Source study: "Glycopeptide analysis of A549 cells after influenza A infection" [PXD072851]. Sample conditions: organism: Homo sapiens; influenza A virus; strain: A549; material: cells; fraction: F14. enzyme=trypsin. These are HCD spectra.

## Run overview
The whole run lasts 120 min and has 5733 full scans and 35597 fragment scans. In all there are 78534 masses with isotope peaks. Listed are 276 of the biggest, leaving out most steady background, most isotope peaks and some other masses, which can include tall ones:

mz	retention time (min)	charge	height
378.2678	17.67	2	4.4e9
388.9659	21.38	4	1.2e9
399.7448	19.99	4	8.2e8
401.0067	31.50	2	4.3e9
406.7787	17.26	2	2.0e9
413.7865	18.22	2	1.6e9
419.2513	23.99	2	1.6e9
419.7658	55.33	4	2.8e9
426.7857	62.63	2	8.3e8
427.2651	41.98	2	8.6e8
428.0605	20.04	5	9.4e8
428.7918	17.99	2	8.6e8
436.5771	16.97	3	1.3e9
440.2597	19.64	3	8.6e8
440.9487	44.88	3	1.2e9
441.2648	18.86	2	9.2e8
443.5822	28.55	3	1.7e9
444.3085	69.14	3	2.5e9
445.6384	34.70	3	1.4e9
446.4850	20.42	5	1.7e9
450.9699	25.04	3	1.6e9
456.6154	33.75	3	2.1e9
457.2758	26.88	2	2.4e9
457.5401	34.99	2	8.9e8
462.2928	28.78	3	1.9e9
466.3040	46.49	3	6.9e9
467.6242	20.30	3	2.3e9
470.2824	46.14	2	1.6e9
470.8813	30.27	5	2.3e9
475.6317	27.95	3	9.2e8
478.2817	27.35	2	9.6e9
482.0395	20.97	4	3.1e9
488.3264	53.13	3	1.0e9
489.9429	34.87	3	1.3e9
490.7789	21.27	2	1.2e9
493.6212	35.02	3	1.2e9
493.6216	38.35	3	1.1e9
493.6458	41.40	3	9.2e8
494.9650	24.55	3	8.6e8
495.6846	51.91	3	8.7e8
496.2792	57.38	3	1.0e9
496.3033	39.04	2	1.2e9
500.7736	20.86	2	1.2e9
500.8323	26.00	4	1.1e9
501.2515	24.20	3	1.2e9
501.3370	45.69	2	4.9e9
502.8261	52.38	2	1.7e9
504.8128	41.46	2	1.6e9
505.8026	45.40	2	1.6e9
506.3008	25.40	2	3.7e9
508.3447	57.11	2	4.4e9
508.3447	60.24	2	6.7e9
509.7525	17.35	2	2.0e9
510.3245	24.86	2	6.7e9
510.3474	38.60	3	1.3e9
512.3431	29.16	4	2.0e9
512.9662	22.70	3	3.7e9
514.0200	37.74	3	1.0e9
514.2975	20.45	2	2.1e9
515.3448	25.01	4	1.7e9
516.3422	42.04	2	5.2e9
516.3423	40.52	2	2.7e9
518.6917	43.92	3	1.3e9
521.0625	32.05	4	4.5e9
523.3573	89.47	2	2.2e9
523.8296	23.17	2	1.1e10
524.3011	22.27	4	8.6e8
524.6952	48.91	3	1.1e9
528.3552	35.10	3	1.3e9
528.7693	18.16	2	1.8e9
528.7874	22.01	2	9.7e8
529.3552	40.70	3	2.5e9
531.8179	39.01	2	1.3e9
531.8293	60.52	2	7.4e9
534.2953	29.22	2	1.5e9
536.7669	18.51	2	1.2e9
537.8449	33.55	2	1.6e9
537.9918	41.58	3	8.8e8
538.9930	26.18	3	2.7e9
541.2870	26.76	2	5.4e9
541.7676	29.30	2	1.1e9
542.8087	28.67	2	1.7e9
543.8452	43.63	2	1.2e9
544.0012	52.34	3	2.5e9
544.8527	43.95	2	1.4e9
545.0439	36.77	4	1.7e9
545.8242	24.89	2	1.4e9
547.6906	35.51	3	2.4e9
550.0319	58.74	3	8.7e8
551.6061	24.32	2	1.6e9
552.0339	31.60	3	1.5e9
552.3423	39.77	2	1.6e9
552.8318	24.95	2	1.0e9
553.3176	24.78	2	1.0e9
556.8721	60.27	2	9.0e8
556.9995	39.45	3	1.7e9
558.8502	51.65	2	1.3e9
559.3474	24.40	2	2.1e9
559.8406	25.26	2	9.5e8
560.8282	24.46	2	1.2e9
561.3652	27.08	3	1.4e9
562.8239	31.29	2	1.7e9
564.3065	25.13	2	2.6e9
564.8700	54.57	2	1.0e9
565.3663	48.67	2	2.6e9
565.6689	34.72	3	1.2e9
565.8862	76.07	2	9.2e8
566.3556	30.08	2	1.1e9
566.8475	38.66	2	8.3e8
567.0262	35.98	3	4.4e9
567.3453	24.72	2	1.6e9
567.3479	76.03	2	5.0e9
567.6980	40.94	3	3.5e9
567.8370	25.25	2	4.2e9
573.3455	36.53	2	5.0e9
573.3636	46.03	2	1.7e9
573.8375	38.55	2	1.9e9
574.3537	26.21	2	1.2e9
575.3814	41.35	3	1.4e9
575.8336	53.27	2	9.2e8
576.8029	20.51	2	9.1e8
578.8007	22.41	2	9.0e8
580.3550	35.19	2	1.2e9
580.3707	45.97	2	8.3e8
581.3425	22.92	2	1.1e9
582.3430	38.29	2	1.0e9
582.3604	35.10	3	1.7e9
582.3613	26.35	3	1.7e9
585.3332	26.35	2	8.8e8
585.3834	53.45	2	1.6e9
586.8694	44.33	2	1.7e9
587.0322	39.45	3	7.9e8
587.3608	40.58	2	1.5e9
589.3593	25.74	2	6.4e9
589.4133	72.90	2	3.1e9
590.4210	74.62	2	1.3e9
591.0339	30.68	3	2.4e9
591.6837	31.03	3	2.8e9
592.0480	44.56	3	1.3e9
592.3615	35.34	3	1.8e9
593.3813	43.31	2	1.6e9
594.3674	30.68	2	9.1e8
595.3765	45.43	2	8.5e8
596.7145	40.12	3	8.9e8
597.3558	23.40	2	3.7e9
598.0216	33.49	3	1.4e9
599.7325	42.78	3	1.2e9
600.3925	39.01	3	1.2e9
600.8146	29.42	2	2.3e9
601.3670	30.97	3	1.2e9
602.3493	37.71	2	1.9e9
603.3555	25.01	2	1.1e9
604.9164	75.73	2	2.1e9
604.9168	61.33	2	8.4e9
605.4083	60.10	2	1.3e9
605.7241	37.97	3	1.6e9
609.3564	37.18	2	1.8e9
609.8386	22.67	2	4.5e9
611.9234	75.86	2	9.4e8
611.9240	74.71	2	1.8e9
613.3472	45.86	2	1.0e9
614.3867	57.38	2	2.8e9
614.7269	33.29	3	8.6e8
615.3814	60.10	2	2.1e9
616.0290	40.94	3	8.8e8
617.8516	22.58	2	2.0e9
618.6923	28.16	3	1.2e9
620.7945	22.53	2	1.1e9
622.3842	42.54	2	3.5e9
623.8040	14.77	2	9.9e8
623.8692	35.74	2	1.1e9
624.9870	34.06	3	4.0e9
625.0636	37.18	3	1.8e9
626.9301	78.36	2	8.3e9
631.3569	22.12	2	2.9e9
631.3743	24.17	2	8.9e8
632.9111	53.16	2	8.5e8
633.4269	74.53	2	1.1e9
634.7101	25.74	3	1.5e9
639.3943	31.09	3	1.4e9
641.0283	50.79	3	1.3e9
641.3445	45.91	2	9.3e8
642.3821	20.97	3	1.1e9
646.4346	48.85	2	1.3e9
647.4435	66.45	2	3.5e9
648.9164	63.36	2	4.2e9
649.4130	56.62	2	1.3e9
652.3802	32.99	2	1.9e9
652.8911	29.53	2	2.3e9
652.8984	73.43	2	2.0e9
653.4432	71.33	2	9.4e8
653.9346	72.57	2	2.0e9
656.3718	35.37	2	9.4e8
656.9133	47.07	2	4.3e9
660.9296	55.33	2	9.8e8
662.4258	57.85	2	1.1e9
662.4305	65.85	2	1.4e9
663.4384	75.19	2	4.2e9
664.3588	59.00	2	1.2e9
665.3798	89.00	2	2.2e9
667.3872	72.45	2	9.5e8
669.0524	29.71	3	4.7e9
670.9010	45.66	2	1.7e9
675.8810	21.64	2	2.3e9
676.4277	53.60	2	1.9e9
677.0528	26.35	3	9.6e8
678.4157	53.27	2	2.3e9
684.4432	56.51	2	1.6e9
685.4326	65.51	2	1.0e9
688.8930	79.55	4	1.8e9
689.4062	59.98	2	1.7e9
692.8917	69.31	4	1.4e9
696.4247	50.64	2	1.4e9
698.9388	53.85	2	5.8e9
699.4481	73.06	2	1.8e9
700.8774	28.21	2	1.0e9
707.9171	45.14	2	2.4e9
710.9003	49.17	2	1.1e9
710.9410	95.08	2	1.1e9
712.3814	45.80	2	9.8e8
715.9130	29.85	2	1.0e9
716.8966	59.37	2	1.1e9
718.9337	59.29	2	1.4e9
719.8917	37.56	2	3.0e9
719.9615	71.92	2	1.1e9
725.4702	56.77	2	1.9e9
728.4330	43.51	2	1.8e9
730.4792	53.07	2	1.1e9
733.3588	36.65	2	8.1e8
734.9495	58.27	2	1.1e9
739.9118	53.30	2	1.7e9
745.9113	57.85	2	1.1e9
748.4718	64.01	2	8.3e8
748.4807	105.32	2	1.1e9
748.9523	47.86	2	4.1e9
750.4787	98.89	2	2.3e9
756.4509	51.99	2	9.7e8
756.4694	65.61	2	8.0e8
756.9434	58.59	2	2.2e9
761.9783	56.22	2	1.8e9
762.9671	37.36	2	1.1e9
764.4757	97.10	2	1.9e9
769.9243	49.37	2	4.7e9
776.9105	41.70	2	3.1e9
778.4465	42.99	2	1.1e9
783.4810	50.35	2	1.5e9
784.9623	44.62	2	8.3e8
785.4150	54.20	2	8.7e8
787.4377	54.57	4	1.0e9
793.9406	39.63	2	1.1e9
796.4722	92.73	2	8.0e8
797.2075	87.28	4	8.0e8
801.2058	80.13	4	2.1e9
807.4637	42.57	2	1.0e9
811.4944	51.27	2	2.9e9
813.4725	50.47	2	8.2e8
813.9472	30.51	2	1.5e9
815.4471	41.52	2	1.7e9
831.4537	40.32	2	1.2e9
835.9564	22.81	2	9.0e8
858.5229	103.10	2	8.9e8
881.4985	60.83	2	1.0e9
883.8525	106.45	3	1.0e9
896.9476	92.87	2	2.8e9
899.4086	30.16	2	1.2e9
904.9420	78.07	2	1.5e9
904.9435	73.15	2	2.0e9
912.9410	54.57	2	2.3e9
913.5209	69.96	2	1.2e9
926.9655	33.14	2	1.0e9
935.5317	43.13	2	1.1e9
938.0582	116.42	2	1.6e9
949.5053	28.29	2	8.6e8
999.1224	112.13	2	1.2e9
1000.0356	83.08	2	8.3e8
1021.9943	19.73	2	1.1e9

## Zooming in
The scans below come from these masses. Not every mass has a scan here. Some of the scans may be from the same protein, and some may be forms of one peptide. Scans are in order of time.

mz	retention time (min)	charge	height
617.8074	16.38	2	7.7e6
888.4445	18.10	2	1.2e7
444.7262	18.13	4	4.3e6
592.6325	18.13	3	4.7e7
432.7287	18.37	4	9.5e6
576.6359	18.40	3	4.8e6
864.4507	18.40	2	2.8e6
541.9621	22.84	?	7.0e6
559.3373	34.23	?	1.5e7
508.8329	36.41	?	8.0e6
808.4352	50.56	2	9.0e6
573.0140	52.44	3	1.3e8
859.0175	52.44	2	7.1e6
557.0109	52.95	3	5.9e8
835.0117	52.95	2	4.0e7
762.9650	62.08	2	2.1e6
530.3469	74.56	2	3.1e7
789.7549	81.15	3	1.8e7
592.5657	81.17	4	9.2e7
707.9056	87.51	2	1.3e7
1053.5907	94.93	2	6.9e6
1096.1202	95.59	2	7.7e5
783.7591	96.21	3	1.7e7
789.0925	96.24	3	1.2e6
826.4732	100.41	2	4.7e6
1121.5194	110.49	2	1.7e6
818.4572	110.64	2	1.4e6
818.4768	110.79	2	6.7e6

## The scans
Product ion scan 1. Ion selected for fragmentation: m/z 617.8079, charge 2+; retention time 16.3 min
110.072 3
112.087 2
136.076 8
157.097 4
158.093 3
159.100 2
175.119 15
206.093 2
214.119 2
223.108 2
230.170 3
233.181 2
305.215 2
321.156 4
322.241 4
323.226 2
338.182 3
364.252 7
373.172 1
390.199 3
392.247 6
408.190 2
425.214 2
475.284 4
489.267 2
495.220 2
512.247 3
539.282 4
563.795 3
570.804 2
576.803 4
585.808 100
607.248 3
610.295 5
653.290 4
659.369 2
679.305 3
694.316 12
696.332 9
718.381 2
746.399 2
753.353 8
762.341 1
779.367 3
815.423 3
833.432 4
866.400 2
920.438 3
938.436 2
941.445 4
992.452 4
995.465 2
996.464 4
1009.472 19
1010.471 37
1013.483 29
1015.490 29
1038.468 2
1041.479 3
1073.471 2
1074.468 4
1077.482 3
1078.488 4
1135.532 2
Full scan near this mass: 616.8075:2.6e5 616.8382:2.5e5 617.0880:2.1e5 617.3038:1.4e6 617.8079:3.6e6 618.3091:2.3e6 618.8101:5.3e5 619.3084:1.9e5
Call: (+304.21)-SM(+15.99)PSSSYR
Match probability: 0.99
Protein: Ubiquitin-like protein 7 (UBL7, Q96S82)
Peak labels: y1 at 175.119 | y2 at 338.182 | y3 at 425.214 | y4 at 512.247 | y6 at 696.332 | b1 at 392.247 | b2 at 539.282 | y1-NH3 at 158.093 | y2-NH3 at 321.156 | y3-NH3 at 408.190 | y4-NH3 at 495.220 | y6-NH3 at 679.305 | y7-CH4SO at 779.367 | b2-CH4SO at 475.284 | b4-CH4SO at 659.369 | b5-CH4SO at 746.399 | b6-CH4SO at 833.432 | a1 at 364.252 | parent-CH4SO++ at 585.808 | R-NH3 immonium at 112.087 | Y immonium at 136.076 | cleaved tag at 305.215

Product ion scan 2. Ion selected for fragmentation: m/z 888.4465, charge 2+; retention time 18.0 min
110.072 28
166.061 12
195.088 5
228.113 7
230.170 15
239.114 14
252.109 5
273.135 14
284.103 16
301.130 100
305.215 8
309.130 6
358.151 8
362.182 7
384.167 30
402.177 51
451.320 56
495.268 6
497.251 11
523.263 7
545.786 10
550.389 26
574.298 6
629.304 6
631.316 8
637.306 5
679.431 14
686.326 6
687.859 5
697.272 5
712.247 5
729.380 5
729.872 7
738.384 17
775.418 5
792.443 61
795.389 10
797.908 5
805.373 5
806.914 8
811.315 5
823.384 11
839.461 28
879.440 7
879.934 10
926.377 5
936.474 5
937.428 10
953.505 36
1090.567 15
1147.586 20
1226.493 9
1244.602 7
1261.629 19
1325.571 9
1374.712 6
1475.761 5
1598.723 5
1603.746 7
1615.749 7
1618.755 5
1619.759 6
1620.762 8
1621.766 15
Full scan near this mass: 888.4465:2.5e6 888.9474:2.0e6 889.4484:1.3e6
Call: YHTINGHNC(+57.02)EVK(+304.21)
Match probability: 0.99
Protein: Heterogeneous nuclear ribonucleoprotein A3 (HNRNPA3, P51991)
Peak labels: y1 at 451.320 | y2 at 550.389 | y3 at 679.431 | y4 at 839.461 | y5 at 953.505 | y6 at 1090.567 | y6++ at 545.786 | y7 at 1147.586 | y7++ at 574.298 | y8 at 1261.629 | y8++ at 631.316 | y9 at 1374.712 | y9++ at 687.859 | y10 at 1475.761 | y10++ at 738.384 | y11++ at 806.914 | b2 at 301.130 | b3 at 402.177 | b5 at 629.304 | b6 at 686.326 | b7 at 823.384 | b8 at 937.428 | b10 at 1226.493 | b11 at 1325.571 | y5-NH3 at 936.474 | y8-NH3 at 1244.602 | y10-H2O++ at 729.380 | y10-NH3++ at 729.872 | y11-H2O++ at 797.908 | b3-H2O at 384.167 | b4-H2O at 497.251 | b7-H2O at 805.373 | a2 at 273.135 | a7 at 795.389 | parent-H2O++ at 879.440 | parent-NH3++ at 879.934 | internal GH at 195.088 | internal HT at 239.114 | internal HN at 252.109 | internal NGH at 309.130 | H immonium at 110.072 | cleaved tag at 305.215

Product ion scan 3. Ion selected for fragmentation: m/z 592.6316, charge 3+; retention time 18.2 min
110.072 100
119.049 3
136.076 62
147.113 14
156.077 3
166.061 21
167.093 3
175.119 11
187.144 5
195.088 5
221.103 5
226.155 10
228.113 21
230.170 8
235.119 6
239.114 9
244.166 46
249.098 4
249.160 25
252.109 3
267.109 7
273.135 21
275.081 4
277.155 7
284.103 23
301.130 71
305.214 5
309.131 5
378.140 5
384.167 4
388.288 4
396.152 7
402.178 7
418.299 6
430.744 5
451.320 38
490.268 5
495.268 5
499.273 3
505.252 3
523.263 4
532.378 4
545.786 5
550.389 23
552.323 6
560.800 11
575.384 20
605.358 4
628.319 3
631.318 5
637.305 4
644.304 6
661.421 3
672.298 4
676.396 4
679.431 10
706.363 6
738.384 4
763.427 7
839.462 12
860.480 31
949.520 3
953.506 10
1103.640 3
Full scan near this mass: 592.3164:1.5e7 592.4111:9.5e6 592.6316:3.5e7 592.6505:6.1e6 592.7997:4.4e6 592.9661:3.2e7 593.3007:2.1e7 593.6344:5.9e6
Same neutral mass as scan 2, in a different charge state and at about the same time. Recurring here: that scan's y1, y2, y3, y4, y5, y6++, y8++ and y10++.
Call: YHTINGHNC(+57.02)EVK(+304.21)
Match probability: 0.99
Protein: Heterogeneous nuclear ribonucleoprotein A3 (HNRNPA3, P51991)
Peak labels: y1 at 451.320 | y2 at 550.389 | y3 at 679.431 | y4 at 839.462 | y5 at 953.506 | y6++ at 545.786 | y8++ at 631.318 | y10++ at 738.384 | b2 at 301.130 | b3 at 402.178 | y2-H2O at 532.378 | y3-H2O at 661.421 | b3-H2O at 384.167 | a2 at 273.135 | internal GH-CO at 167.093 | internal GH at 195.088 | internal HT-H2O at 221.103 | internal HT at 239.114 | internal HN at 252.109 | internal NC(+57.02) at 275.081 | internal NGH at 309.131 | H immonium at 110.072 | Y immonium at 136.076 | cleaved tag at 305.214

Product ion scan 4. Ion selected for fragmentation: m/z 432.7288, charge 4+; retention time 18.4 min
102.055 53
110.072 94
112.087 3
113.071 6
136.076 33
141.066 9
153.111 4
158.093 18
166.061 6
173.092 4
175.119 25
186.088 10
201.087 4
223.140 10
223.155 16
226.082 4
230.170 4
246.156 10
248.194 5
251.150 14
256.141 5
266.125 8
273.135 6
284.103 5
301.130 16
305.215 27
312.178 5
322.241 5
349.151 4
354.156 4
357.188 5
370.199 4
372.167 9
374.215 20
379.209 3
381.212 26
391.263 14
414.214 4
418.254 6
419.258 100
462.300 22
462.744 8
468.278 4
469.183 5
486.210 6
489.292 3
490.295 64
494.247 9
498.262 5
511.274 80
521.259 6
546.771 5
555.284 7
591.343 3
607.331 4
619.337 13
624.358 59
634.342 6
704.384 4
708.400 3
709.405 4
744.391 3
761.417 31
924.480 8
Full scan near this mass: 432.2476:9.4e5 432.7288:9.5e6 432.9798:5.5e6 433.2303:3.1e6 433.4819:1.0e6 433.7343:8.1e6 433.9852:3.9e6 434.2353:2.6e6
Call: (+304.21)-NAENAYHIHQAR
Match probability: 0.99
Protein: Chromatin-remodeling ATPase INO80 (INO80, Q9ULG1)
Peak labels: y1 at 175.119 | y2 at 246.156 | y3 at 374.215 | y4 at 511.274 | y4++ at 256.141 | y5 at 624.358 | y6 at 761.417 | y6++ at 381.212 | y7 at 924.480 | y7++ at 462.744 | y8++ at 498.262 | y9++ at 555.284 | b1 at 419.258 | b2 at 490.295 | b3 at 619.337 | y1-NH3 at 158.093 | y3-NH3 at 357.188 | y4-NH3 at 494.247 | y5-NH3 at 607.331 | y6-NH3 at 744.391 | y9-NH3++ at 546.771 | a1 at 391.263 | a2 at 462.300 | a3 at 591.343 | internal AE-CO at 173.092 | internal NA at 186.088 | internal AE at 201.087 | internal HI-CO at 223.155 | internal HI at 251.150 | internal HQ at 266.125 | internal YH-CO at 273.135 | internal YH at 301.130 | internal NAY at 349.151 | internal AYH at 372.167 | internal IHQ at 379.209 | internal YHI at 414.214 | internal NAYH at 486.210 | E immonium at 102.055 | H immonium at 110.072 | R-NH3 immonium at 112.087 | Y immonium at 136.076 | cleaved tag at 305.215

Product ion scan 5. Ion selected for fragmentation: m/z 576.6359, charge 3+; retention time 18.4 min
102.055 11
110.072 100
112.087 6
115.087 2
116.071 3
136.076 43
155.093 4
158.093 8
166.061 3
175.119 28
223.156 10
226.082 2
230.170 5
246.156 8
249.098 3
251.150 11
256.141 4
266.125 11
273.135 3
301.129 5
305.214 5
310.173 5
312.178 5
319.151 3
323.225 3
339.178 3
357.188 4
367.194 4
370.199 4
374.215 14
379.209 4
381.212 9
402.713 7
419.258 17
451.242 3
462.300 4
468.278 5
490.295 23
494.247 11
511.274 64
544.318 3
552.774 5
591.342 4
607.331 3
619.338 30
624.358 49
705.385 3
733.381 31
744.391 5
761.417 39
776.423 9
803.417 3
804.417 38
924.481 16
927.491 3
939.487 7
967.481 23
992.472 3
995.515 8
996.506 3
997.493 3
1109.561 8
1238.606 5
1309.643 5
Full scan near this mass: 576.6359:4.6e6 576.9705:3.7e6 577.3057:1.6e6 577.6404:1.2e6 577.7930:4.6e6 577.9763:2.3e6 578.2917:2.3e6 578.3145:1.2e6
Same neutral mass as scan 4, in a different charge state and at about the same time. Shared peaks include scan 4's y2, y3, y4, y4++, y5, y6, y6++ and y7.
Call: (+304.21)-NAENAYHIHQAR
Match probability: 0.99
Protein: Chromatin-remodeling ATPase INO80 (INO80, Q9ULG1)
Peak labels: y1 at 175.119 | y2 at 246.156 | y3 at 374.215 | y4 at 511.274 | y4++ at 256.141 | y5 at 624.358 | y6 at 761.417 | y6++ at 381.212 | y7 at 924.481 | y8 at 995.515 | y9 at 1109.561 | y10 at 1238.606 | y11 at 1309.643 | b1 at 419.258 | b2 at 490.295 | b3 at 619.338 | b4 at 733.381 | b5 at 804.417 | b6 at 967.481 | b7++ at 552.774 | y1-NH3 at 158.093 | y3-NH3 at 357.188 | y4-NH3 at 494.247 | y5-NH3 at 607.331 | y6-NH3 at 744.391 | a2 at 462.300 | a3 at 591.342 | a4 at 705.385 | a5 at 776.423 | a6 at 939.487 | internal HI-CO at 223.156 | internal HI at 251.150 | internal HQ at 266.125 | internal YH-CO at 273.135 | internal YH at 301.129 | internal IHQ at 379.209 | E immonium at 102.055 | H immonium at 110.072 | R-NH3 immonium at 112.087 | Y immonium at 136.076 | cleaved tag at 305.214

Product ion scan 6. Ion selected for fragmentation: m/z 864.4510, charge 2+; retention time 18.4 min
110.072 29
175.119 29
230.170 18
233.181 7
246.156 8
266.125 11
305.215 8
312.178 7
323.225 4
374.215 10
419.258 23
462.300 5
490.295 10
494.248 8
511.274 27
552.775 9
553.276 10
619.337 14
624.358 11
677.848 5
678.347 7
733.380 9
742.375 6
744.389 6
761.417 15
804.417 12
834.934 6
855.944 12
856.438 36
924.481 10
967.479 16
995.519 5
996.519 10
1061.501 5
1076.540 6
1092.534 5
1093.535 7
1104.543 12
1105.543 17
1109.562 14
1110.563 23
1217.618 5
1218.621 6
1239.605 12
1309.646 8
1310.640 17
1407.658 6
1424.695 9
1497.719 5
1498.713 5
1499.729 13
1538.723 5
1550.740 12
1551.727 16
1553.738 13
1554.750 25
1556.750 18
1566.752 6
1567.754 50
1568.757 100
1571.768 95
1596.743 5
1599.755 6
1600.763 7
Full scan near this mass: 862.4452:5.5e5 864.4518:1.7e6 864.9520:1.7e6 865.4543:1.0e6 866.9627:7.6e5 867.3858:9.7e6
Same neutral mass as scan 4, in a different charge state and at about the same time. Recurring here: that scan's b3, y1, y2, y3, y4, y5, y6 and y7.
Call: (+304.21)-NAENAYHIHQAR
Match probability: 0.99
Protein: Chromatin-remodeling ATPase INO80 (INO80, Q9ULG1)
Peak labels: y1 at 175.119 | y2 at 246.156 | y3 at 374.215 | y4 at 511.274 | y5 at 624.358 | y6 at 761.417 | y7 at 924.481 | y8 at 995.519 | y9 at 1109.562 | y11 at 1309.646 | b1 at 419.258 | b2 at 490.295 | b3 at 619.337 | b4 at 733.380 | b5 at 804.417 | b6 at 967.479 | b7 at 1104.543 | b7++ at 552.775 | b8 at 1217.618 | b9++ at 677.848 | y4-NH3 at 494.248 | y6-NH3 at 744.389 | y9-NH3 at 1092.534 | a2 at 462.300 | a7 at 1076.540 | parent-NH3++ at 855.944 | H immonium at 110.072 | cleaved tag at 305.215 | b7++ isotope at 553.276 | b9++ isotope at 678.347 | y9-NH3 isotope at 1093.535 | b8 isotope at 1218.621

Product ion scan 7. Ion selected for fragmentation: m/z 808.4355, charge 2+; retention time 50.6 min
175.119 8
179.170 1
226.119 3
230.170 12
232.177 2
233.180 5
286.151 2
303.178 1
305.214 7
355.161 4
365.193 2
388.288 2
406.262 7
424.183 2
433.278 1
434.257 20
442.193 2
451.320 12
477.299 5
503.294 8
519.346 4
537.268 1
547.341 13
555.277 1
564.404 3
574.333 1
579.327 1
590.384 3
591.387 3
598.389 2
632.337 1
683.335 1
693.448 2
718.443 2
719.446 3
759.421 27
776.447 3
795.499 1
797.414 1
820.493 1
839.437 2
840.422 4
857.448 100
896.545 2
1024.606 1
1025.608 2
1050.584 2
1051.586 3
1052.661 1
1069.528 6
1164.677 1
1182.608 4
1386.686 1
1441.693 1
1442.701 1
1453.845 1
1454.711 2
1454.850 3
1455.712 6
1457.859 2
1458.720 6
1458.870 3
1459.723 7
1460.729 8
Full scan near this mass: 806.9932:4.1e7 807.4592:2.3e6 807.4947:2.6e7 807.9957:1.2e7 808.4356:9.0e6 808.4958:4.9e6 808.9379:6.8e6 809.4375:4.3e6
Call: (+304.21)-ELPDPQESIQR
Match probability: 0.99
Protein: Serotransferrin (TF, Q29443, Bos taurus), a common contaminant
Peak labels: y1 at 175.119 | y2 at 303.178 | y4 at 503.294 | y5 at 632.337 | y7 at 857.448 | y9 at 1069.528 | y10 at 1182.608 | b1 at 434.257 | b2 at 547.341 | b4 at 759.421 | y2-NH3 at 286.151 | y7-H2O at 839.437 | y7-NH3 at 840.422 | a1 at 406.262 | a2 at 519.346 | internal PQ at 226.119 | internal PQE at 355.161 | internal PQES at 442.193 | internal PQESI at 555.277 | internal PQESIQ at 683.335 | cleaved tag at 305.214

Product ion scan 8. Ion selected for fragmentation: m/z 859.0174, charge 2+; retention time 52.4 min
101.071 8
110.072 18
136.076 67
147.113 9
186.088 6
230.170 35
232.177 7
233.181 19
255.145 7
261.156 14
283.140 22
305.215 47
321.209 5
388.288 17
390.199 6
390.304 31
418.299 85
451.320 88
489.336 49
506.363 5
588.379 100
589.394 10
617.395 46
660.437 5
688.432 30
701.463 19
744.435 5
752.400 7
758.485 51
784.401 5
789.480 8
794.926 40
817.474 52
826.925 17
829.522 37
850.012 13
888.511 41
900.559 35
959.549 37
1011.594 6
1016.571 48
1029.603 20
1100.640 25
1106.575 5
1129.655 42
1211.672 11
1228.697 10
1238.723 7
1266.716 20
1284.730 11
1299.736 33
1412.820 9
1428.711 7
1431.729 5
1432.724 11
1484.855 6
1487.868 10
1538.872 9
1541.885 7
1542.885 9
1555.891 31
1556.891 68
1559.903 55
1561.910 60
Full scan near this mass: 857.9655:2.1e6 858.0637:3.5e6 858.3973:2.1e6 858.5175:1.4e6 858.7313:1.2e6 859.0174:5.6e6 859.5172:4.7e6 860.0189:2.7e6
Call: (+304.21)-LAQAEAAGLHK(+304.21)
Match probability: 0.99
Protein: DNA topoisomerase 2-beta (TOP2B, Q02880)
Peak labels: y1 at 451.320 | y2 at 588.379 | y3 at 701.463 | y4 at 758.485 | y5 at 829.522 | y6 at 900.559 | y7 at 1029.603 | y8 at 1100.640 | y9 at 1228.697 | y10 at 1299.736 | b1 at 418.299 | b2 at 489.336 | b3 at 617.395 | b4 at 688.432 | b5 at 817.474 | b6 at 888.511 | b7 at 959.549 | b8 at 1016.571 | b9 at 1129.655 | b10 at 1266.716 | y7-H2O at 1011.594 | y9-NH3 at 1211.672 | a1 at 390.304 | a3 at 589.394 | a4 at 660.437 | a5 at 789.480 | a10 at 1238.723 | parent-H2O++ at 850.012 | Q immonium at 101.071 | H immonium at 110.072 | cleaved tag at 305.215

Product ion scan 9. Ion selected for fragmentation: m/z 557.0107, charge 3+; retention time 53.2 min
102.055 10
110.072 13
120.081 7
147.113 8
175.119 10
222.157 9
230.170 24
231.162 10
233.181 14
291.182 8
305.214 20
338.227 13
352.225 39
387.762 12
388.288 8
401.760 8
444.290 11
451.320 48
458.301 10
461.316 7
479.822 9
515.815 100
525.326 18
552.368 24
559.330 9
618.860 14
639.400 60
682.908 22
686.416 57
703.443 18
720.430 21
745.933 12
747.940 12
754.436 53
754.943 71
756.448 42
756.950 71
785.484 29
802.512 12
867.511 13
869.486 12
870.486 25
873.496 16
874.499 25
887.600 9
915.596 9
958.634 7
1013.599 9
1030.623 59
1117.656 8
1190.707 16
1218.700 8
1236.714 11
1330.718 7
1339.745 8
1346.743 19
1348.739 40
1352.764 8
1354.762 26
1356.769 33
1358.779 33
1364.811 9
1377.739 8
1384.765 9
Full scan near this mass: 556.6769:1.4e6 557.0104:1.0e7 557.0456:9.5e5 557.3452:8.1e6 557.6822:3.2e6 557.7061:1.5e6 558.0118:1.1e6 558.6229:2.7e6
Call: (+304.21)-RLEVLDSTK(+304.21)
Match probability: 0.99
Protein: Cytochrome b-c1 complex subunit Rieske, mitochondrial (UQCRFS1, P47985) (or a close relative)
Peak labels: y1 at 451.320 | y2 at 552.368 | y3 at 639.400 | y5 at 867.511 | b1 at 461.316 | b1++ at 231.162 | b3 at 703.443 | b3++ at 352.225 | b4 at 802.512 | b4++ at 401.760 | b5 at 915.596 | b5++ at 458.301 | b6 at 1030.623 | b6++ at 515.815 | b7 at 1117.656 | b7++ at 559.330 | b8 at 1218.700 | y8-H2O at 1190.707 | b3-NH3 at 686.416 | b4-NH3 at 785.484 | b6-NH3 at 1013.599 | a5 at 887.600 | E immonium at 102.055 | cleaved tag at 305.214

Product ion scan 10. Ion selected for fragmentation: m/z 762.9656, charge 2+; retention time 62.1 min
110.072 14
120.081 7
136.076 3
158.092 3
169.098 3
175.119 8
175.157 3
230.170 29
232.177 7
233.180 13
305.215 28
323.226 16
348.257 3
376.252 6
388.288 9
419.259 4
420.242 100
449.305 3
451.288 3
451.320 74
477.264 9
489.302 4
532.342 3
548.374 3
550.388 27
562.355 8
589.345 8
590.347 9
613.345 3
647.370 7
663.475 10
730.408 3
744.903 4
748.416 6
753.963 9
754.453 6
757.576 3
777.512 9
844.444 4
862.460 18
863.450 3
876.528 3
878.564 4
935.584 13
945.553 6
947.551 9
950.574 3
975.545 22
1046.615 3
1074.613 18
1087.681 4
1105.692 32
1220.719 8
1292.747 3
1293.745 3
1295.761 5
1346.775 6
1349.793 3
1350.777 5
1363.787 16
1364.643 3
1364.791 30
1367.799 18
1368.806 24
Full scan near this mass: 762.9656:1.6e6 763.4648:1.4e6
Call: (+304.21)-N(+0.98)GIGTNLVK(+304.21)
Match probability: 0.99
Protein: N-alpha-acetyltransferase 30 (NAA30, Q147X3)
Peak labels: y1 at 451.320 | y2 at 550.388 | y3 at 663.475 | y4 at 777.512 | y5 at 878.564 | y6 at 935.584 | y8 at 1105.692 | b1 at 420.242 | b2 at 477.264 | b3 at 590.347 | b4 at 647.370 | b5 at 748.416 | b6 at 862.460 | b7 at 975.545 | b8 at 1074.613 | y8-H2O at 1087.681 | b5-H2O at 730.408 | b6-H2O at 844.444 | a3 at 562.355 | a7 at 947.551 | a8 at 1046.615 | parent-H2O++ at 753.963 | parent-NH3++ at 754.453 | cleaved tag at 305.215

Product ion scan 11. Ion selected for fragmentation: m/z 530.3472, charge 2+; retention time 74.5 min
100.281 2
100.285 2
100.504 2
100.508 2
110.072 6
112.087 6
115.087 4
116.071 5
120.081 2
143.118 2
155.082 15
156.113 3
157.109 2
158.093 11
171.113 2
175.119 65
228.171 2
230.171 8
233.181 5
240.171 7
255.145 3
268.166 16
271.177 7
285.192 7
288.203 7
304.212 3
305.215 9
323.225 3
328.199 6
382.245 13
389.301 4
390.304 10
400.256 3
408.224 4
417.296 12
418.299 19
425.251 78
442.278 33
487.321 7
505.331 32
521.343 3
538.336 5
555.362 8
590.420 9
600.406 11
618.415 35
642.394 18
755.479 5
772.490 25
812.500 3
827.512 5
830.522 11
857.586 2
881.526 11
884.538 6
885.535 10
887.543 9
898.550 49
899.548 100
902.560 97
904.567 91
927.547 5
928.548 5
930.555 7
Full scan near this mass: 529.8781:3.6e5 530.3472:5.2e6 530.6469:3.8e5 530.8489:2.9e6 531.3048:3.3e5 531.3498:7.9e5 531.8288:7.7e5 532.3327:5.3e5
Call: (+304.21)-ISLPGIR
Match probability: 0.75
Close rivals: (+304.21)-LSLPGLR, probability 0.20
I/L variants: identical fragment masses.
Protein: Rhophilin-2 (RHPN2, Q8IUC4) (or a close relative)
Peak labels, assuming the first: y1 at 175.119 | y2 at 288.203 | y4 at 442.278 | y5 at 555.362 | y6 at 642.394 | b1 at 418.299 | b2 at 505.331 | b3 at 618.415 | b5 at 772.490 | y1-H2O at 157.109 | y1-NH3 at 158.093 | y2-NH3 at 271.177 | y3-NH3 at 328.199 | y4-NH3 at 425.251 | y5-NH3 at 538.336 | b2-H2O at 487.321 | b3-H2O at 600.406 | a1 at 390.304 | a3 at 590.420 | parent-H2O++ at 521.343 | internal GI-CO at 143.118 | internal PG at 155.082 | internal GI at 171.113 | internal LPG at 268.166 | R-NH3 immonium at 112.087 | cleaved tag at 305.215

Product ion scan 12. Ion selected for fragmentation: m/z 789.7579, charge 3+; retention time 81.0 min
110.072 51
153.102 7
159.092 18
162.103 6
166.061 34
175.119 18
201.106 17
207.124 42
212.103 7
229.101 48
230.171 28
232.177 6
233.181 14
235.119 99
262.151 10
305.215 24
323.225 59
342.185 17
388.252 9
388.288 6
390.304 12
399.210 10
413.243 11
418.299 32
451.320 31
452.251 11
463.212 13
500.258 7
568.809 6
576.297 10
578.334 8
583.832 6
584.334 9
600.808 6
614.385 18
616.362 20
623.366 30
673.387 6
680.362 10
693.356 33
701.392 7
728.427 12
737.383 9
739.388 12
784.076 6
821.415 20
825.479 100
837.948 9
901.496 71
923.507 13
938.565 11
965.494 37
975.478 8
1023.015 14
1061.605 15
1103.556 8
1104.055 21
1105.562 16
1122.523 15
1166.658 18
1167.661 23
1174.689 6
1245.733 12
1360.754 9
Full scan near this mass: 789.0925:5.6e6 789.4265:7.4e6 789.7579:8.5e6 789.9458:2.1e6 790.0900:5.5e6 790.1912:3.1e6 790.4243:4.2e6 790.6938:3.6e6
Call: (+304.21)-M(+15.99)LDGLDPHPMLPNYK(+304.21) picked at isotope +2
Match probability: 0.99
Protein: DNA topoisomerase 2-beta (TOP2B, Q02880)
Peak labels: y1 at 451.320 | y2 at 614.385 | y3 at 728.427 | y4 at 825.479 | y4++ at 413.243 | y5 at 938.565 | y7 at 1166.658 | y7++ at 583.832 | b1 at 452.251 | b3 at 680.362 | b4 at 737.383 | b6 at 965.494 | b3-CH4SO at 616.362 | b4-CH4SO at 673.387 | b6-CH4SO at 901.496 | internal PML at 342.185 | internal PHPM at 463.212 | internal PHPML at 576.297 | H immonium at 110.072 | cleaved tag at 305.215 | y7++ isotope at 584.334 | y7 isotope at 1167.661

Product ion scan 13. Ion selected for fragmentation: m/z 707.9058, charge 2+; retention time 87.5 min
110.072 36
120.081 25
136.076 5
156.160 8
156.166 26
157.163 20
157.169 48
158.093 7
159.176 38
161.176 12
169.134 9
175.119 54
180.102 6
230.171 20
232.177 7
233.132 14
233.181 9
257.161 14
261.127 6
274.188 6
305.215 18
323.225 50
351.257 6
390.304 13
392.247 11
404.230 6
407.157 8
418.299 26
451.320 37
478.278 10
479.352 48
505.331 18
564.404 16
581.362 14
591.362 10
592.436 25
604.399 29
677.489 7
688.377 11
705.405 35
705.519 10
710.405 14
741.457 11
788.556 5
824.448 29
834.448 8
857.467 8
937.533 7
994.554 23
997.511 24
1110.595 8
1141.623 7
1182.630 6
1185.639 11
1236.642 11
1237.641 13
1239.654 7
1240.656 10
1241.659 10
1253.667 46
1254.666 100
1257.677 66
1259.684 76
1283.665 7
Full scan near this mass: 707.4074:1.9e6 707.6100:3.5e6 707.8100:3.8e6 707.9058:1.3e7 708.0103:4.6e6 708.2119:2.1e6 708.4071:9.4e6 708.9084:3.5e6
Call: (+304.21)-LYENLGFVR
Match probability: 0.99
Protein: N-alpha-acetyltransferase 30 (NAA30, Q147X3)
Peak labels: y1 at 175.119 | y2 at 274.188 | y4 at 478.278 | y5 at 591.362 | y6 at 705.405 | y7 at 834.448 | y8 at 997.511 | b1 at 418.299 | b2 at 581.362 | b3 at 710.405 | b4 at 824.448 | b5 at 937.533 | b6 at 994.554 | b7 at 1141.623 | y1-NH3 at 158.093 | y2-NH3 at 257.161 | y3-NH3 at 404.230 | y6-NH3 at 688.377 | a1 at 390.304 | internal YEN at 407.157 | F immonium at 120.081 | Y immonium at 136.076 | cleaved tag at 305.215

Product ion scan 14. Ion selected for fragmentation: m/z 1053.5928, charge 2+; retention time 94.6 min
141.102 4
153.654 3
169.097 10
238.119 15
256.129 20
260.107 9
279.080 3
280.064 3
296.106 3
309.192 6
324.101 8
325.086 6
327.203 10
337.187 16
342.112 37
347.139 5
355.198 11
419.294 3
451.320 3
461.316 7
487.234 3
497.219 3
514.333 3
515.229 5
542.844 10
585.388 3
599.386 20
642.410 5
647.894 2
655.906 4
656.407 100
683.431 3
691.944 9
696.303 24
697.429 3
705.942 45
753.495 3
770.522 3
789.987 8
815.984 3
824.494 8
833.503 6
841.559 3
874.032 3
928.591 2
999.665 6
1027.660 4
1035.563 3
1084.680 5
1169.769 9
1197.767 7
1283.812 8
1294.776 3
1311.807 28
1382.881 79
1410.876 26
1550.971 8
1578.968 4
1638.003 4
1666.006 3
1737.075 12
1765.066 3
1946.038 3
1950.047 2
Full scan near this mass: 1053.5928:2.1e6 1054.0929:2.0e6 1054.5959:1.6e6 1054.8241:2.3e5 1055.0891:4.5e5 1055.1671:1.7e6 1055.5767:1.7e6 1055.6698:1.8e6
Call: (+304.21)-RPLVASVGLNVPASVC(+57.02)Y
Match probability: 0.99
Protein: Cytochrome b-c1 complex subunit Rieske, mitochondrial (UQCRFS1, P47985) (or a close relative)
Peak labels: y2 at 342.112 | y6 at 696.303 | b1 at 461.316 | b4 at 770.522 | b5 at 841.559 | b6 at 928.591 | b7 at 1027.660 | b8 at 1084.680 | b8++ at 542.844 | b9 at 1197.767 | b9++ at 599.386 | b10 at 1311.807 | b10++ at 656.407 | b11 at 1410.876 | b11++ at 705.942 | b13 at 1578.968 | b13++ at 789.987 | b14 at 1666.006 | b14++ at 833.503 | b15 at 1765.066 | y2-H2O at 324.101 | b4-NH3 at 753.495 | b10-NH3 at 1294.776 | b10-NH3++ at 647.894 | b11-NH3++ at 697.429 | b14-H2O++ at 824.494 | b15-H2O++ at 874.032 | a7 at 999.665 | a9 at 1169.769 | a10 at 1283.812 | a11 at 1382.881 | a13 at 1550.971 | a14 at 1638.003 | a15 at 1737.075 | internal PA-CO at 141.102 | internal PA at 169.097 | internal PAS-H2O at 238.119 | internal PAS at 256.129 | internal VC(+57.02) at 260.107 | internal LNV at 327.203 | internal SVC(+57.02) at 347.139 | internal VPAS at 355.198 | internal PASVC(+57.02) at 515.229

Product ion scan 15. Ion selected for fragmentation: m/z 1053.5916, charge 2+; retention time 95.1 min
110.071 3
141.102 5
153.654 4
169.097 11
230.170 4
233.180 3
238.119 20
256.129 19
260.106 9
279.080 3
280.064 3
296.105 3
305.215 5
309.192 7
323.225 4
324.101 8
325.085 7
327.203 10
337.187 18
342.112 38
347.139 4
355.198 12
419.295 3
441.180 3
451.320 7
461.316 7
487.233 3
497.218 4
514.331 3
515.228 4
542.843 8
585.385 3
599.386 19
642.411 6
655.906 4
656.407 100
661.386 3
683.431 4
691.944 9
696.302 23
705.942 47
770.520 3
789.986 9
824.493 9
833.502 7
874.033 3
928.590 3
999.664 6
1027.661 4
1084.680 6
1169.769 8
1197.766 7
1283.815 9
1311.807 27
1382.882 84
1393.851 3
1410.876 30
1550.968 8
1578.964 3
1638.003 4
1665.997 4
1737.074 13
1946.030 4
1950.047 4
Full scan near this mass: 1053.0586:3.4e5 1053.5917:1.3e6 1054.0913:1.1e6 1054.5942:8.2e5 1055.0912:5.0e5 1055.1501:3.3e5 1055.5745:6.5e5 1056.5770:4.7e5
The same precursor as scan 14. The peaks in common include that scan's b11, b11++, b13, b13++, b14, b14++, y2 and y6.
Call: (+304.21)-RPLVASVGLNVPASVC(+57.02)Y
Match probability: 0.99
Protein: Cytochrome b-c1 complex subunit Rieske, mitochondrial (UQCRFS1, P47985) (or a close relative)
Peak labels: y2 at 342.112 | y3 at 441.180 | y6 at 696.302 | b1 at 461.316 | b4 at 770.520 | b6 at 928.590 | b7 at 1027.661 | b8 at 1084.680 | b8++ at 542.843 | b9 at 1197.766 | b9++ at 599.386 | b10 at 1311.807 | b10++ at 656.407 | b11 at 1410.876 | b11++ at 705.942 | b13 at 1578.964 | b13++ at 789.986 | b14 at 1665.997 | b14++ at 833.502 | y2-H2O at 324.101 | b11-NH3 at 1393.851 | b14-H2O++ at 824.493 | b15-H2O++ at 874.033 | a7 at 999.664 | a9 at 1169.769 | a10 at 1283.815 | a11 at 1382.882 | a13 at 1550.968 | a14 at 1638.003 | internal PA-CO at 141.102 | internal PA at 169.097 | internal PAS-H2O at 238.119 | internal PAS at 256.129 | internal VC(+57.02) at 260.106 | internal LNV at 327.203 | internal SVC(+57.02) at 347.139 | internal VPAS at 355.198 | internal PASVC(+57.02) at 515.228 | cleaved tag at 305.215

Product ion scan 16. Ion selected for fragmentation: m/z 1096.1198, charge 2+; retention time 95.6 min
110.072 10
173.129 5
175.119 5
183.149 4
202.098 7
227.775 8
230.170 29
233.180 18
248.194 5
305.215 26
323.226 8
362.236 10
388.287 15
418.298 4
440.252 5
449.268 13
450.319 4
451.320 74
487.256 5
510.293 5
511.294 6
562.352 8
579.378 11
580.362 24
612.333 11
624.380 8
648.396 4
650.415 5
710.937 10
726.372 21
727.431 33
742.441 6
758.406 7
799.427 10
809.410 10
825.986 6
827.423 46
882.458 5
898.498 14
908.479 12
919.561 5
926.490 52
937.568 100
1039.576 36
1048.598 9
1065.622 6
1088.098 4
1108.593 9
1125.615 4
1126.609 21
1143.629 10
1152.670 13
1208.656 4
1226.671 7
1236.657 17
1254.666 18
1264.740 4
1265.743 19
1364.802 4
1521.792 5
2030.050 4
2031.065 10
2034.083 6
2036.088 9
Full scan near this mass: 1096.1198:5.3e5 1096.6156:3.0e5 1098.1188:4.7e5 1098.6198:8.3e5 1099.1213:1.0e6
Call: (+304.21)-GSYNTVLSQPLFEK(+304.21)
Match probability: 0.99
Protein: Protein FAM171A1 (FAM171A1, Q5VUB5)
Peak labels: y1 at 451.320 | y2 at 580.362 | y3 at 727.431 | y5 at 937.568 | y6 at 1065.622 | y8 at 1265.743 | y9 at 1364.802 | b1 at 362.236 | b2 at 449.268 | b3 at 612.333 | b4 at 726.372 | b5 at 827.423 | b6 at 926.490 | b7 at 1039.576 | b8 at 1126.609 | b9 at 1254.666 | y2-H2O at 562.352 | y5-H2O at 919.561 | y6-NH3 at 1048.598 | b5-H2O at 809.410 | b6-H2O at 908.479 | b8-H2O at 1108.593 | b9-H2O at 1236.657 | a5 at 799.427 | a6 at 898.498 | a9 at 1226.671 | internal PLFE at 487.256 | cleaved tag at 305.215

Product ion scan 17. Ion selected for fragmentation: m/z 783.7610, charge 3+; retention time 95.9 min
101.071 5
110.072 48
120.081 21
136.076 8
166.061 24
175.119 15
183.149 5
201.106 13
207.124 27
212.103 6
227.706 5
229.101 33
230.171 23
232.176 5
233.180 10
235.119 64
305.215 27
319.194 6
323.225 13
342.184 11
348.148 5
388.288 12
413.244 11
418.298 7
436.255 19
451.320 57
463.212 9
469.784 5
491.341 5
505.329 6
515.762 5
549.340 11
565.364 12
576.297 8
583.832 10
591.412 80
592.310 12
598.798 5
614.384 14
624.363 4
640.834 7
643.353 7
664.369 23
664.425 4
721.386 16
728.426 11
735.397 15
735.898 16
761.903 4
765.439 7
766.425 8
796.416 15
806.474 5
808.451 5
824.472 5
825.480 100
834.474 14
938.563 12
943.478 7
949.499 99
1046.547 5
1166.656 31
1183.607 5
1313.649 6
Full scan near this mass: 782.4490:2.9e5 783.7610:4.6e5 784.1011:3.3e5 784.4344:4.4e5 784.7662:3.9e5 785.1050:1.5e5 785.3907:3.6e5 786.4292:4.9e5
Call: (+304.21)-MLDGLDPHPMLPNYK(+304.21)
Match probability: 0.99
Protein: DNA topoisomerase 2-beta (TOP2B, Q02880)
Peak labels: y1 at 451.320 | y2 at 614.384 | y3 at 728.426 | y4 at 825.480 | y4++ at 413.244 | y5 at 938.563 | y5++ at 469.784 | y7 at 1166.656 | y7++ at 583.832 | b1 at 436.255 | b2 at 549.340 | b3 at 664.369 | b4 at 721.386 | b5 at 834.474 | b6 at 949.499 | b7 at 1046.547 | b8 at 1183.607 | b8++ at 592.310 | b9++ at 640.834 | y4-NH3 at 808.451 | a5 at 806.474 | internal PM-CO at 201.106 | internal PH-CO at 207.124 | internal PN at 212.103 | internal PM at 229.101 | internal PH at 235.119 | internal PML at 342.184 | internal PHPM at 463.212 | internal PHPML at 576.297 | H immonium at 110.072 | Y immonium at 136.076 | cleaved tag at 305.215

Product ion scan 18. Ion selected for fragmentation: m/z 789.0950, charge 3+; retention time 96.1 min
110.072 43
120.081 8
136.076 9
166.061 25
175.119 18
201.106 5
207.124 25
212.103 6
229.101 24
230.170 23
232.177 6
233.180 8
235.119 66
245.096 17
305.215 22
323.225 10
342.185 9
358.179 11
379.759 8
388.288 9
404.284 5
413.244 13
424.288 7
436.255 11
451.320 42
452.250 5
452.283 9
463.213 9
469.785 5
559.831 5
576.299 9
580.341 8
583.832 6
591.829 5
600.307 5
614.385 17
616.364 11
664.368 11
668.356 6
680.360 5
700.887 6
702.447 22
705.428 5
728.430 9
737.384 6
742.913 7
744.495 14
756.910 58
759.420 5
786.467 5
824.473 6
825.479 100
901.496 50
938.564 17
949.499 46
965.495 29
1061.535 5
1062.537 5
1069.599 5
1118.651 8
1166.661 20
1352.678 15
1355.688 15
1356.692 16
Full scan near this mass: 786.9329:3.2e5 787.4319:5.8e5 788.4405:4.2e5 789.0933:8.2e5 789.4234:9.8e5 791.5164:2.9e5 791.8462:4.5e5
Relative to scan 17, this peptide measures about 16.00 Da heavier. The peaks in common include that scan's y2, y3, y4, y4++, y5, y5++, y7 and y7++. Shifted by that mass: that scan's b1 to 452.250, b3 to 680.360, b4 to 737.384, b6 to 965.495, b7 to 1062.537.
Call: (+304.21)-M(+15.99)LDGLDPHPMLPNYK(+304.21)
Match probability: 0.90
Protein: DNA topoisomerase 2-beta (TOP2B, Q02880)
Peak labels: y1 at 451.320 | y2 at 614.385 | y3 at 728.430 | y4 at 825.479 | y4++ at 413.244 | y5 at 938.564 | y5++ at 469.785 | y6 at 1069.599 | y7 at 1166.661 | y7++ at 583.832 | y9++ at 700.887 | b1 at 452.250 | b3 at 680.360 | b4 at 737.384 | b6 at 965.495 | b7 at 1062.537 | b8++ at 600.307 | b3-CH4SO at 616.364 | b5-CH4SO at 786.467 | b6-CH4SO at 901.496 | internal PML at 342.185 | internal PHPM at 463.213 | internal PHPML at 576.299 | H immonium at 110.072 | Y immonium at 136.076 | cleaved tag at 305.215

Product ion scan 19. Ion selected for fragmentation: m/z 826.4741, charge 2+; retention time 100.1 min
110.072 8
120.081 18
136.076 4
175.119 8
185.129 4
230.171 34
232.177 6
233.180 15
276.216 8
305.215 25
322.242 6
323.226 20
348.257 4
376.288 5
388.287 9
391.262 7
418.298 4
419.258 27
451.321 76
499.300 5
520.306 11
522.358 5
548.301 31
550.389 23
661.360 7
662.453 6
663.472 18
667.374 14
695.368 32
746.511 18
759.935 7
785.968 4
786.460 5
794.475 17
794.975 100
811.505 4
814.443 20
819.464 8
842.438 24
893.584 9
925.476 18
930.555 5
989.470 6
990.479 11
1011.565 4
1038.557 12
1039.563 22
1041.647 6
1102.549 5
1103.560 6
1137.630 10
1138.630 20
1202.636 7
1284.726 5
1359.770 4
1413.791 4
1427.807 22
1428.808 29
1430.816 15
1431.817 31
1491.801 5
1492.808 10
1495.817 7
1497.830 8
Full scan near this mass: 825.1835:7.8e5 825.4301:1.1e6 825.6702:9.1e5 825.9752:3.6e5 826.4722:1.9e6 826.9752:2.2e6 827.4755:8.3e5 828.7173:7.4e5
Call: (+304.21)-NEFFM(+15.99)LVK(+304.21)
Match probability: 0.99
Protein: Rhophilin-2 (RHPN2, Q8IUC4) (or a close relative)
Peak labels: y1 at 451.321 | y2 at 550.389 | y3 at 663.472 | b1 at 419.258 | b2 at 548.301 | b3 at 695.368 | b4 at 842.438 | b5 at 989.470 | b6 at 1102.549 | y4-CH4SO at 746.511 | y5-CH4SO at 893.584 | b5-CH4SO at 925.476 | b6-CH4SO at 1038.557 | b7-CH4SO at 1137.630 | a1 at 391.262 | a2 at 520.306 | a3 at 667.374 | a4 at 814.443 | parent-CH4SO++ at 794.475 | F immonium at 120.081 | cleaved tag at 305.215 | b6 isotope at 1103.560

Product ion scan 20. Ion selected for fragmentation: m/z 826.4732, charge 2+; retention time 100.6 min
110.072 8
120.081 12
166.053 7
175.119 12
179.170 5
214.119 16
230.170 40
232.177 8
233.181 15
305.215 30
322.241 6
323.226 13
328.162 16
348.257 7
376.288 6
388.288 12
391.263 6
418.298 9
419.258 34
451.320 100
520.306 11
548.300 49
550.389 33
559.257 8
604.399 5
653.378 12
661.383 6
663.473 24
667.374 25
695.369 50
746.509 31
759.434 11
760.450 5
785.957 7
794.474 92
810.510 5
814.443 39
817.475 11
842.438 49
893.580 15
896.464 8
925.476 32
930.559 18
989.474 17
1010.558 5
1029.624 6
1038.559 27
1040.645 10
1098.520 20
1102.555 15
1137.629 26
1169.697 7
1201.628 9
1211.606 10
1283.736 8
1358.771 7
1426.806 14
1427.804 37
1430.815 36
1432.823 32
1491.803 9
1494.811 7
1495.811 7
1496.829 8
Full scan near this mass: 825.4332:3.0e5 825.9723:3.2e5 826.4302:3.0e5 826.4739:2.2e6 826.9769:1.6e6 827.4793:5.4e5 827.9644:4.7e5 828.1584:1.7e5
Same precursor as scan 19. The peaks in common include that scan's b2, b3, b4, b5, b6, y1, y2 and y3.
Call: (+304.21)-NEFFM(+15.99)LVK(+304.21)
Match probability: 0.99
Protein: Rhophilin-2 (RHPN2, Q8IUC4) (or a close relative)
Peak labels: y1 at 451.320 | y2 at 550.389 | y3 at 663.473 | y4 at 810.510 | b1 at 419.258 | b2 at 548.300 | b3 at 695.369 | b4 at 842.438 | b5 at 989.474 | b6 at 1102.555 | b7 at 1201.628 | y4-CH4SO at 746.509 | y5-CH4SO at 893.580 | y6-CH4SO at 1040.645 | y7-CH4SO at 1169.697 | b5-CH4SO at 925.476 | b6-CH4SO at 1038.559 | b7-CH4SO at 1137.629 | a1 at 391.263 | a2 at 520.306 | a3 at 667.374 | a4 at 814.443 | parent-CH4SO++ at 794.474 | parent-H2O++ at 817.475 | F immonium at 120.081 | cleaved tag at 305.215

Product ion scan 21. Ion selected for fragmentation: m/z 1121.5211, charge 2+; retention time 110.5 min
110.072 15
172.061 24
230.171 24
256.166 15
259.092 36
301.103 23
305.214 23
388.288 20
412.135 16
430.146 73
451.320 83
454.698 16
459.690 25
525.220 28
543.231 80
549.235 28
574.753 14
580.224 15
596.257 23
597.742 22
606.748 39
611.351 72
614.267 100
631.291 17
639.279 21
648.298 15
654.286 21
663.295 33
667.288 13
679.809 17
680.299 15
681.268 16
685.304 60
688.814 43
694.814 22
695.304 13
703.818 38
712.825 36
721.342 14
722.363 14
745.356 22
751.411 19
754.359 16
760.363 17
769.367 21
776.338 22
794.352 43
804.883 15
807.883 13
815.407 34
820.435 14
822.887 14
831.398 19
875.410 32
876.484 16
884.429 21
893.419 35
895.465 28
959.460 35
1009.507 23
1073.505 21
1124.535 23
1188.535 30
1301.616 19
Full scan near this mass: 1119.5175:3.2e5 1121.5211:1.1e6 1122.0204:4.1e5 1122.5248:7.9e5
Call: no peptide assigned

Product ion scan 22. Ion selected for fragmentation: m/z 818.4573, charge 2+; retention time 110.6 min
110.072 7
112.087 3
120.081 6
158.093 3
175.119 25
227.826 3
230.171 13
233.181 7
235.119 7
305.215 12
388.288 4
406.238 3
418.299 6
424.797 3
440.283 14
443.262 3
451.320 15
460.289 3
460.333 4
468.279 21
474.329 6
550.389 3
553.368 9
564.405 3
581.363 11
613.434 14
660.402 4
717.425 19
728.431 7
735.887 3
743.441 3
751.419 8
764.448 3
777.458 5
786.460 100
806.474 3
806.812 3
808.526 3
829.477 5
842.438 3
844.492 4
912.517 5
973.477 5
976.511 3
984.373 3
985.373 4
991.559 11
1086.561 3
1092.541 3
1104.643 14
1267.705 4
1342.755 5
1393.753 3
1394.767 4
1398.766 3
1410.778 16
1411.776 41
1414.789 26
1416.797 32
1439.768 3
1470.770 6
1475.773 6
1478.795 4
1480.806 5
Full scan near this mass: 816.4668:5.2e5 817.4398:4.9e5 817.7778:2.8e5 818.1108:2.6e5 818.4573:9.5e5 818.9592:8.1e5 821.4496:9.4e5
Call: (+304.21)-YIFTM(+15.99)LSTLAR
Match probability: 0.99
Protein: DNA topoisomerase 2-beta (TOP2B, Q02880)
Peak labels: y1 at 175.119 | y4 at 460.289 | y6 at 660.402 | b1 at 468.279 | b2 at 581.363 | b3 at 728.431 | b4 at 829.477 | b5 at 976.511 | y1-NH3 at 158.093 | y4-NH3 at 443.262 | y7-CH4SO at 743.441 | y8-CH4SO at 844.492 | y9-CH4SO at 991.559 | y10-CH4SO at 1104.643 | b5-CH4SO at 912.517 | a1 at 440.283 | a2 at 553.368 | parent-CH4SO++ at 786.460 | R-NH3 immonium at 112.087 | F immonium at 120.081 | cleaved tag at 305.215

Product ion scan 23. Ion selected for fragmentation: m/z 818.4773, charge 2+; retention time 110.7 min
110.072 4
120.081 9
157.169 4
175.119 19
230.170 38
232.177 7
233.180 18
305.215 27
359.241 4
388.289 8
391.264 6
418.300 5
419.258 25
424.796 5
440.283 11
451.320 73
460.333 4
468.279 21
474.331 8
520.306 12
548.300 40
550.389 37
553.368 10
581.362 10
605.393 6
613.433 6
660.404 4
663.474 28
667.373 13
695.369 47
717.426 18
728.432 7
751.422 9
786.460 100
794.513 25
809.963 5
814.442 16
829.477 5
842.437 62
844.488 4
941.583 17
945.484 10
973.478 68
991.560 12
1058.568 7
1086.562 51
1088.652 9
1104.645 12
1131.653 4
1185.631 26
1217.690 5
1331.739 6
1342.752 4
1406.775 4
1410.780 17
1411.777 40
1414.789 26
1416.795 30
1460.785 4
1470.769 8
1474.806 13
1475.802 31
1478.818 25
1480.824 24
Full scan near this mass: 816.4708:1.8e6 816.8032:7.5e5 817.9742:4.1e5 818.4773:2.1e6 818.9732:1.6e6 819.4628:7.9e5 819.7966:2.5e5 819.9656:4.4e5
Relative to scan 20, the neutral mass is about 15.99 Da lighter. The peaks in common include scan 20's b1, b2, b3, b4, y1, y2 and y3. Shifted by that mass: scan 20's b5 to 973.478, b6 to 1086.562, b7 to 1185.631, y4 to 794.513.
Call: (+304.21)-NEFFMLVK(+304.21)
Match probability: 0.99
Protein: Rhophilin-2 (RHPN2, Q8IUC4) (or a close relative)
Peak labels: y1 at 451.320 | y2 at 550.389 | y3 at 663.474 | y4 at 794.513 | y5 at 941.583 | y6 at 1088.652 | y7 at 1217.690 | b1 at 419.258 | b2 at 548.300 | b3 at 695.369 | b4 at 842.437 | b5 at 973.478 | b6 at 1086.562 | b7 at 1185.631 | a1 at 391.264 | a2 at 520.306 | a3 at 667.373 | a4 at 814.442 | a5 at 945.484 | a6 at 1058.568 | parent-NH3++ at 809.963 | F immonium at 120.081 | cleaved tag at 305.215

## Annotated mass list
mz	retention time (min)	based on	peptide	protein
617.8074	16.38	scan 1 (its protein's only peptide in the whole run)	(+304.21)-SM(+15.99)PSSSYR	UBL7 (rests on one peptide)
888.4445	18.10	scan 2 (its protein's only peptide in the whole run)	YHTINGHNC(+57.02)EVK(+304.21)	HNRNPA3 (rests on one peptide)
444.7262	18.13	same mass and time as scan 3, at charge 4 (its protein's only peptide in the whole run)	YHTINGHNC(+57.02)EVK(+304.21)	HNRNPA3 (rests on one peptide)
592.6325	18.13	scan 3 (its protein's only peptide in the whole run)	YHTINGHNC(+57.02)EVK(+304.21)	HNRNPA3 (rests on one peptide)
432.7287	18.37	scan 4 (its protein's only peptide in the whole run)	(+304.21)-NAENAYHIHQAR	INO80 (rests on one peptide)
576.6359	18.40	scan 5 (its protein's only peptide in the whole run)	(+304.21)-NAENAYHIHQAR	INO80 (rests on one peptide)
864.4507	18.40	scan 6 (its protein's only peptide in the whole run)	(+304.21)-NAENAYHIHQAR	INO80 (rests on one peptide)
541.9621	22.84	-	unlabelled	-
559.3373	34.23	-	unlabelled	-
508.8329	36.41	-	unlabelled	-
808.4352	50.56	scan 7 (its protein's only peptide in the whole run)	(+304.21)-ELPDPQESIQR	TF of Bos taurus, a contaminant (rests on one peptide)
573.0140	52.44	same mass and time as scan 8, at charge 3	(+304.21)-LAQAEAAGLHK(+304.21)	TOP2B
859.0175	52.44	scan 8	(+304.21)-LAQAEAAGLHK(+304.21)	TOP2B
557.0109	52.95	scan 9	(+304.21)-RLEVLDSTK(+304.21)	UQCRFS1 (or a close relative)
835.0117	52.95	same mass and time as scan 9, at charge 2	(+304.21)-RLEVLDSTK(+304.21)	UQCRFS1 (or a close relative)
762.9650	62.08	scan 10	(+304.21)-N(+0.98)GIGTNLVK(+304.21)	NAA30
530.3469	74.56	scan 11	(+304.21)-ISLPGIR (I or L uncertain)	RHPN2 (or a close relative)
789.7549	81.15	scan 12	(+304.21)-M(+15.99)LDGLDPHPMLPNYK(+304.21) picked at isotope +2	TOP2B
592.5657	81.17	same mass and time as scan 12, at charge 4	(+304.21)-M(+15.99)LDGLDPHPMLPNYK(+304.21) picked at isotope +2	TOP2B
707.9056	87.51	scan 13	(+304.21)-LYENLGFVR	NAA30
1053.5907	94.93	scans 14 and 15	(+304.21)-RPLVASVGLNVPASVC(+57.02)Y	UQCRFS1 (or a close relative)
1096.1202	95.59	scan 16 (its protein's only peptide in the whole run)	(+304.21)-GSYNTVLSQPLFEK(+304.21)	FAM171A1 (rests on one peptide)
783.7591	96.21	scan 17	(+304.21)-MLDGLDPHPMLPNYK(+304.21)	TOP2B
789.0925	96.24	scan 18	(+304.21)-M(+15.99)LDGLDPHPMLPNYK(+304.21)	TOP2B
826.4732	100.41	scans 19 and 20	(+304.21)-NEFFM(+15.99)LVK(+304.21)	RHPN2 (or a close relative)
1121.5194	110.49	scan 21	unlabelled	-
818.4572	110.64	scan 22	(+304.21)-YIFTM(+15.99)LSTLAR	TOP2B
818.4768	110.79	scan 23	(+304.21)-NEFFMLVK(+304.21)	RHPN2 (or a close relative)

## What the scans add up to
- Scans 8, 12, 17, 18 and 22: 3 peptides of DNA topoisomerase 2-beta (TOP2B, Q02880). These scans cover residues 826-836, 900-914 and 998-1008 of its 1626 residues.
- Scans 9, 14 and 15: 2 peptides of Cytochrome b-c1 complex subunit Rieske, mitochondrial (UQCRFS1, P47985). These scans cover residues 62-78 and 93-101 of its 274 residues. Each could also come from a close relative.
- Scans 10 and 13: 2 peptides of N-alpha-acetyltransferase 30 (NAA30, Q147X3). These scans cover residues 296-304 and 332-340 of its 362 residues.
- Scans 11, 19, 20 and 23: 2 peptides of Rhophilin-2 (RHPN2, Q8IUC4). These scans cover residues 295-309 of its 686 residues. Each could also come from a close relative.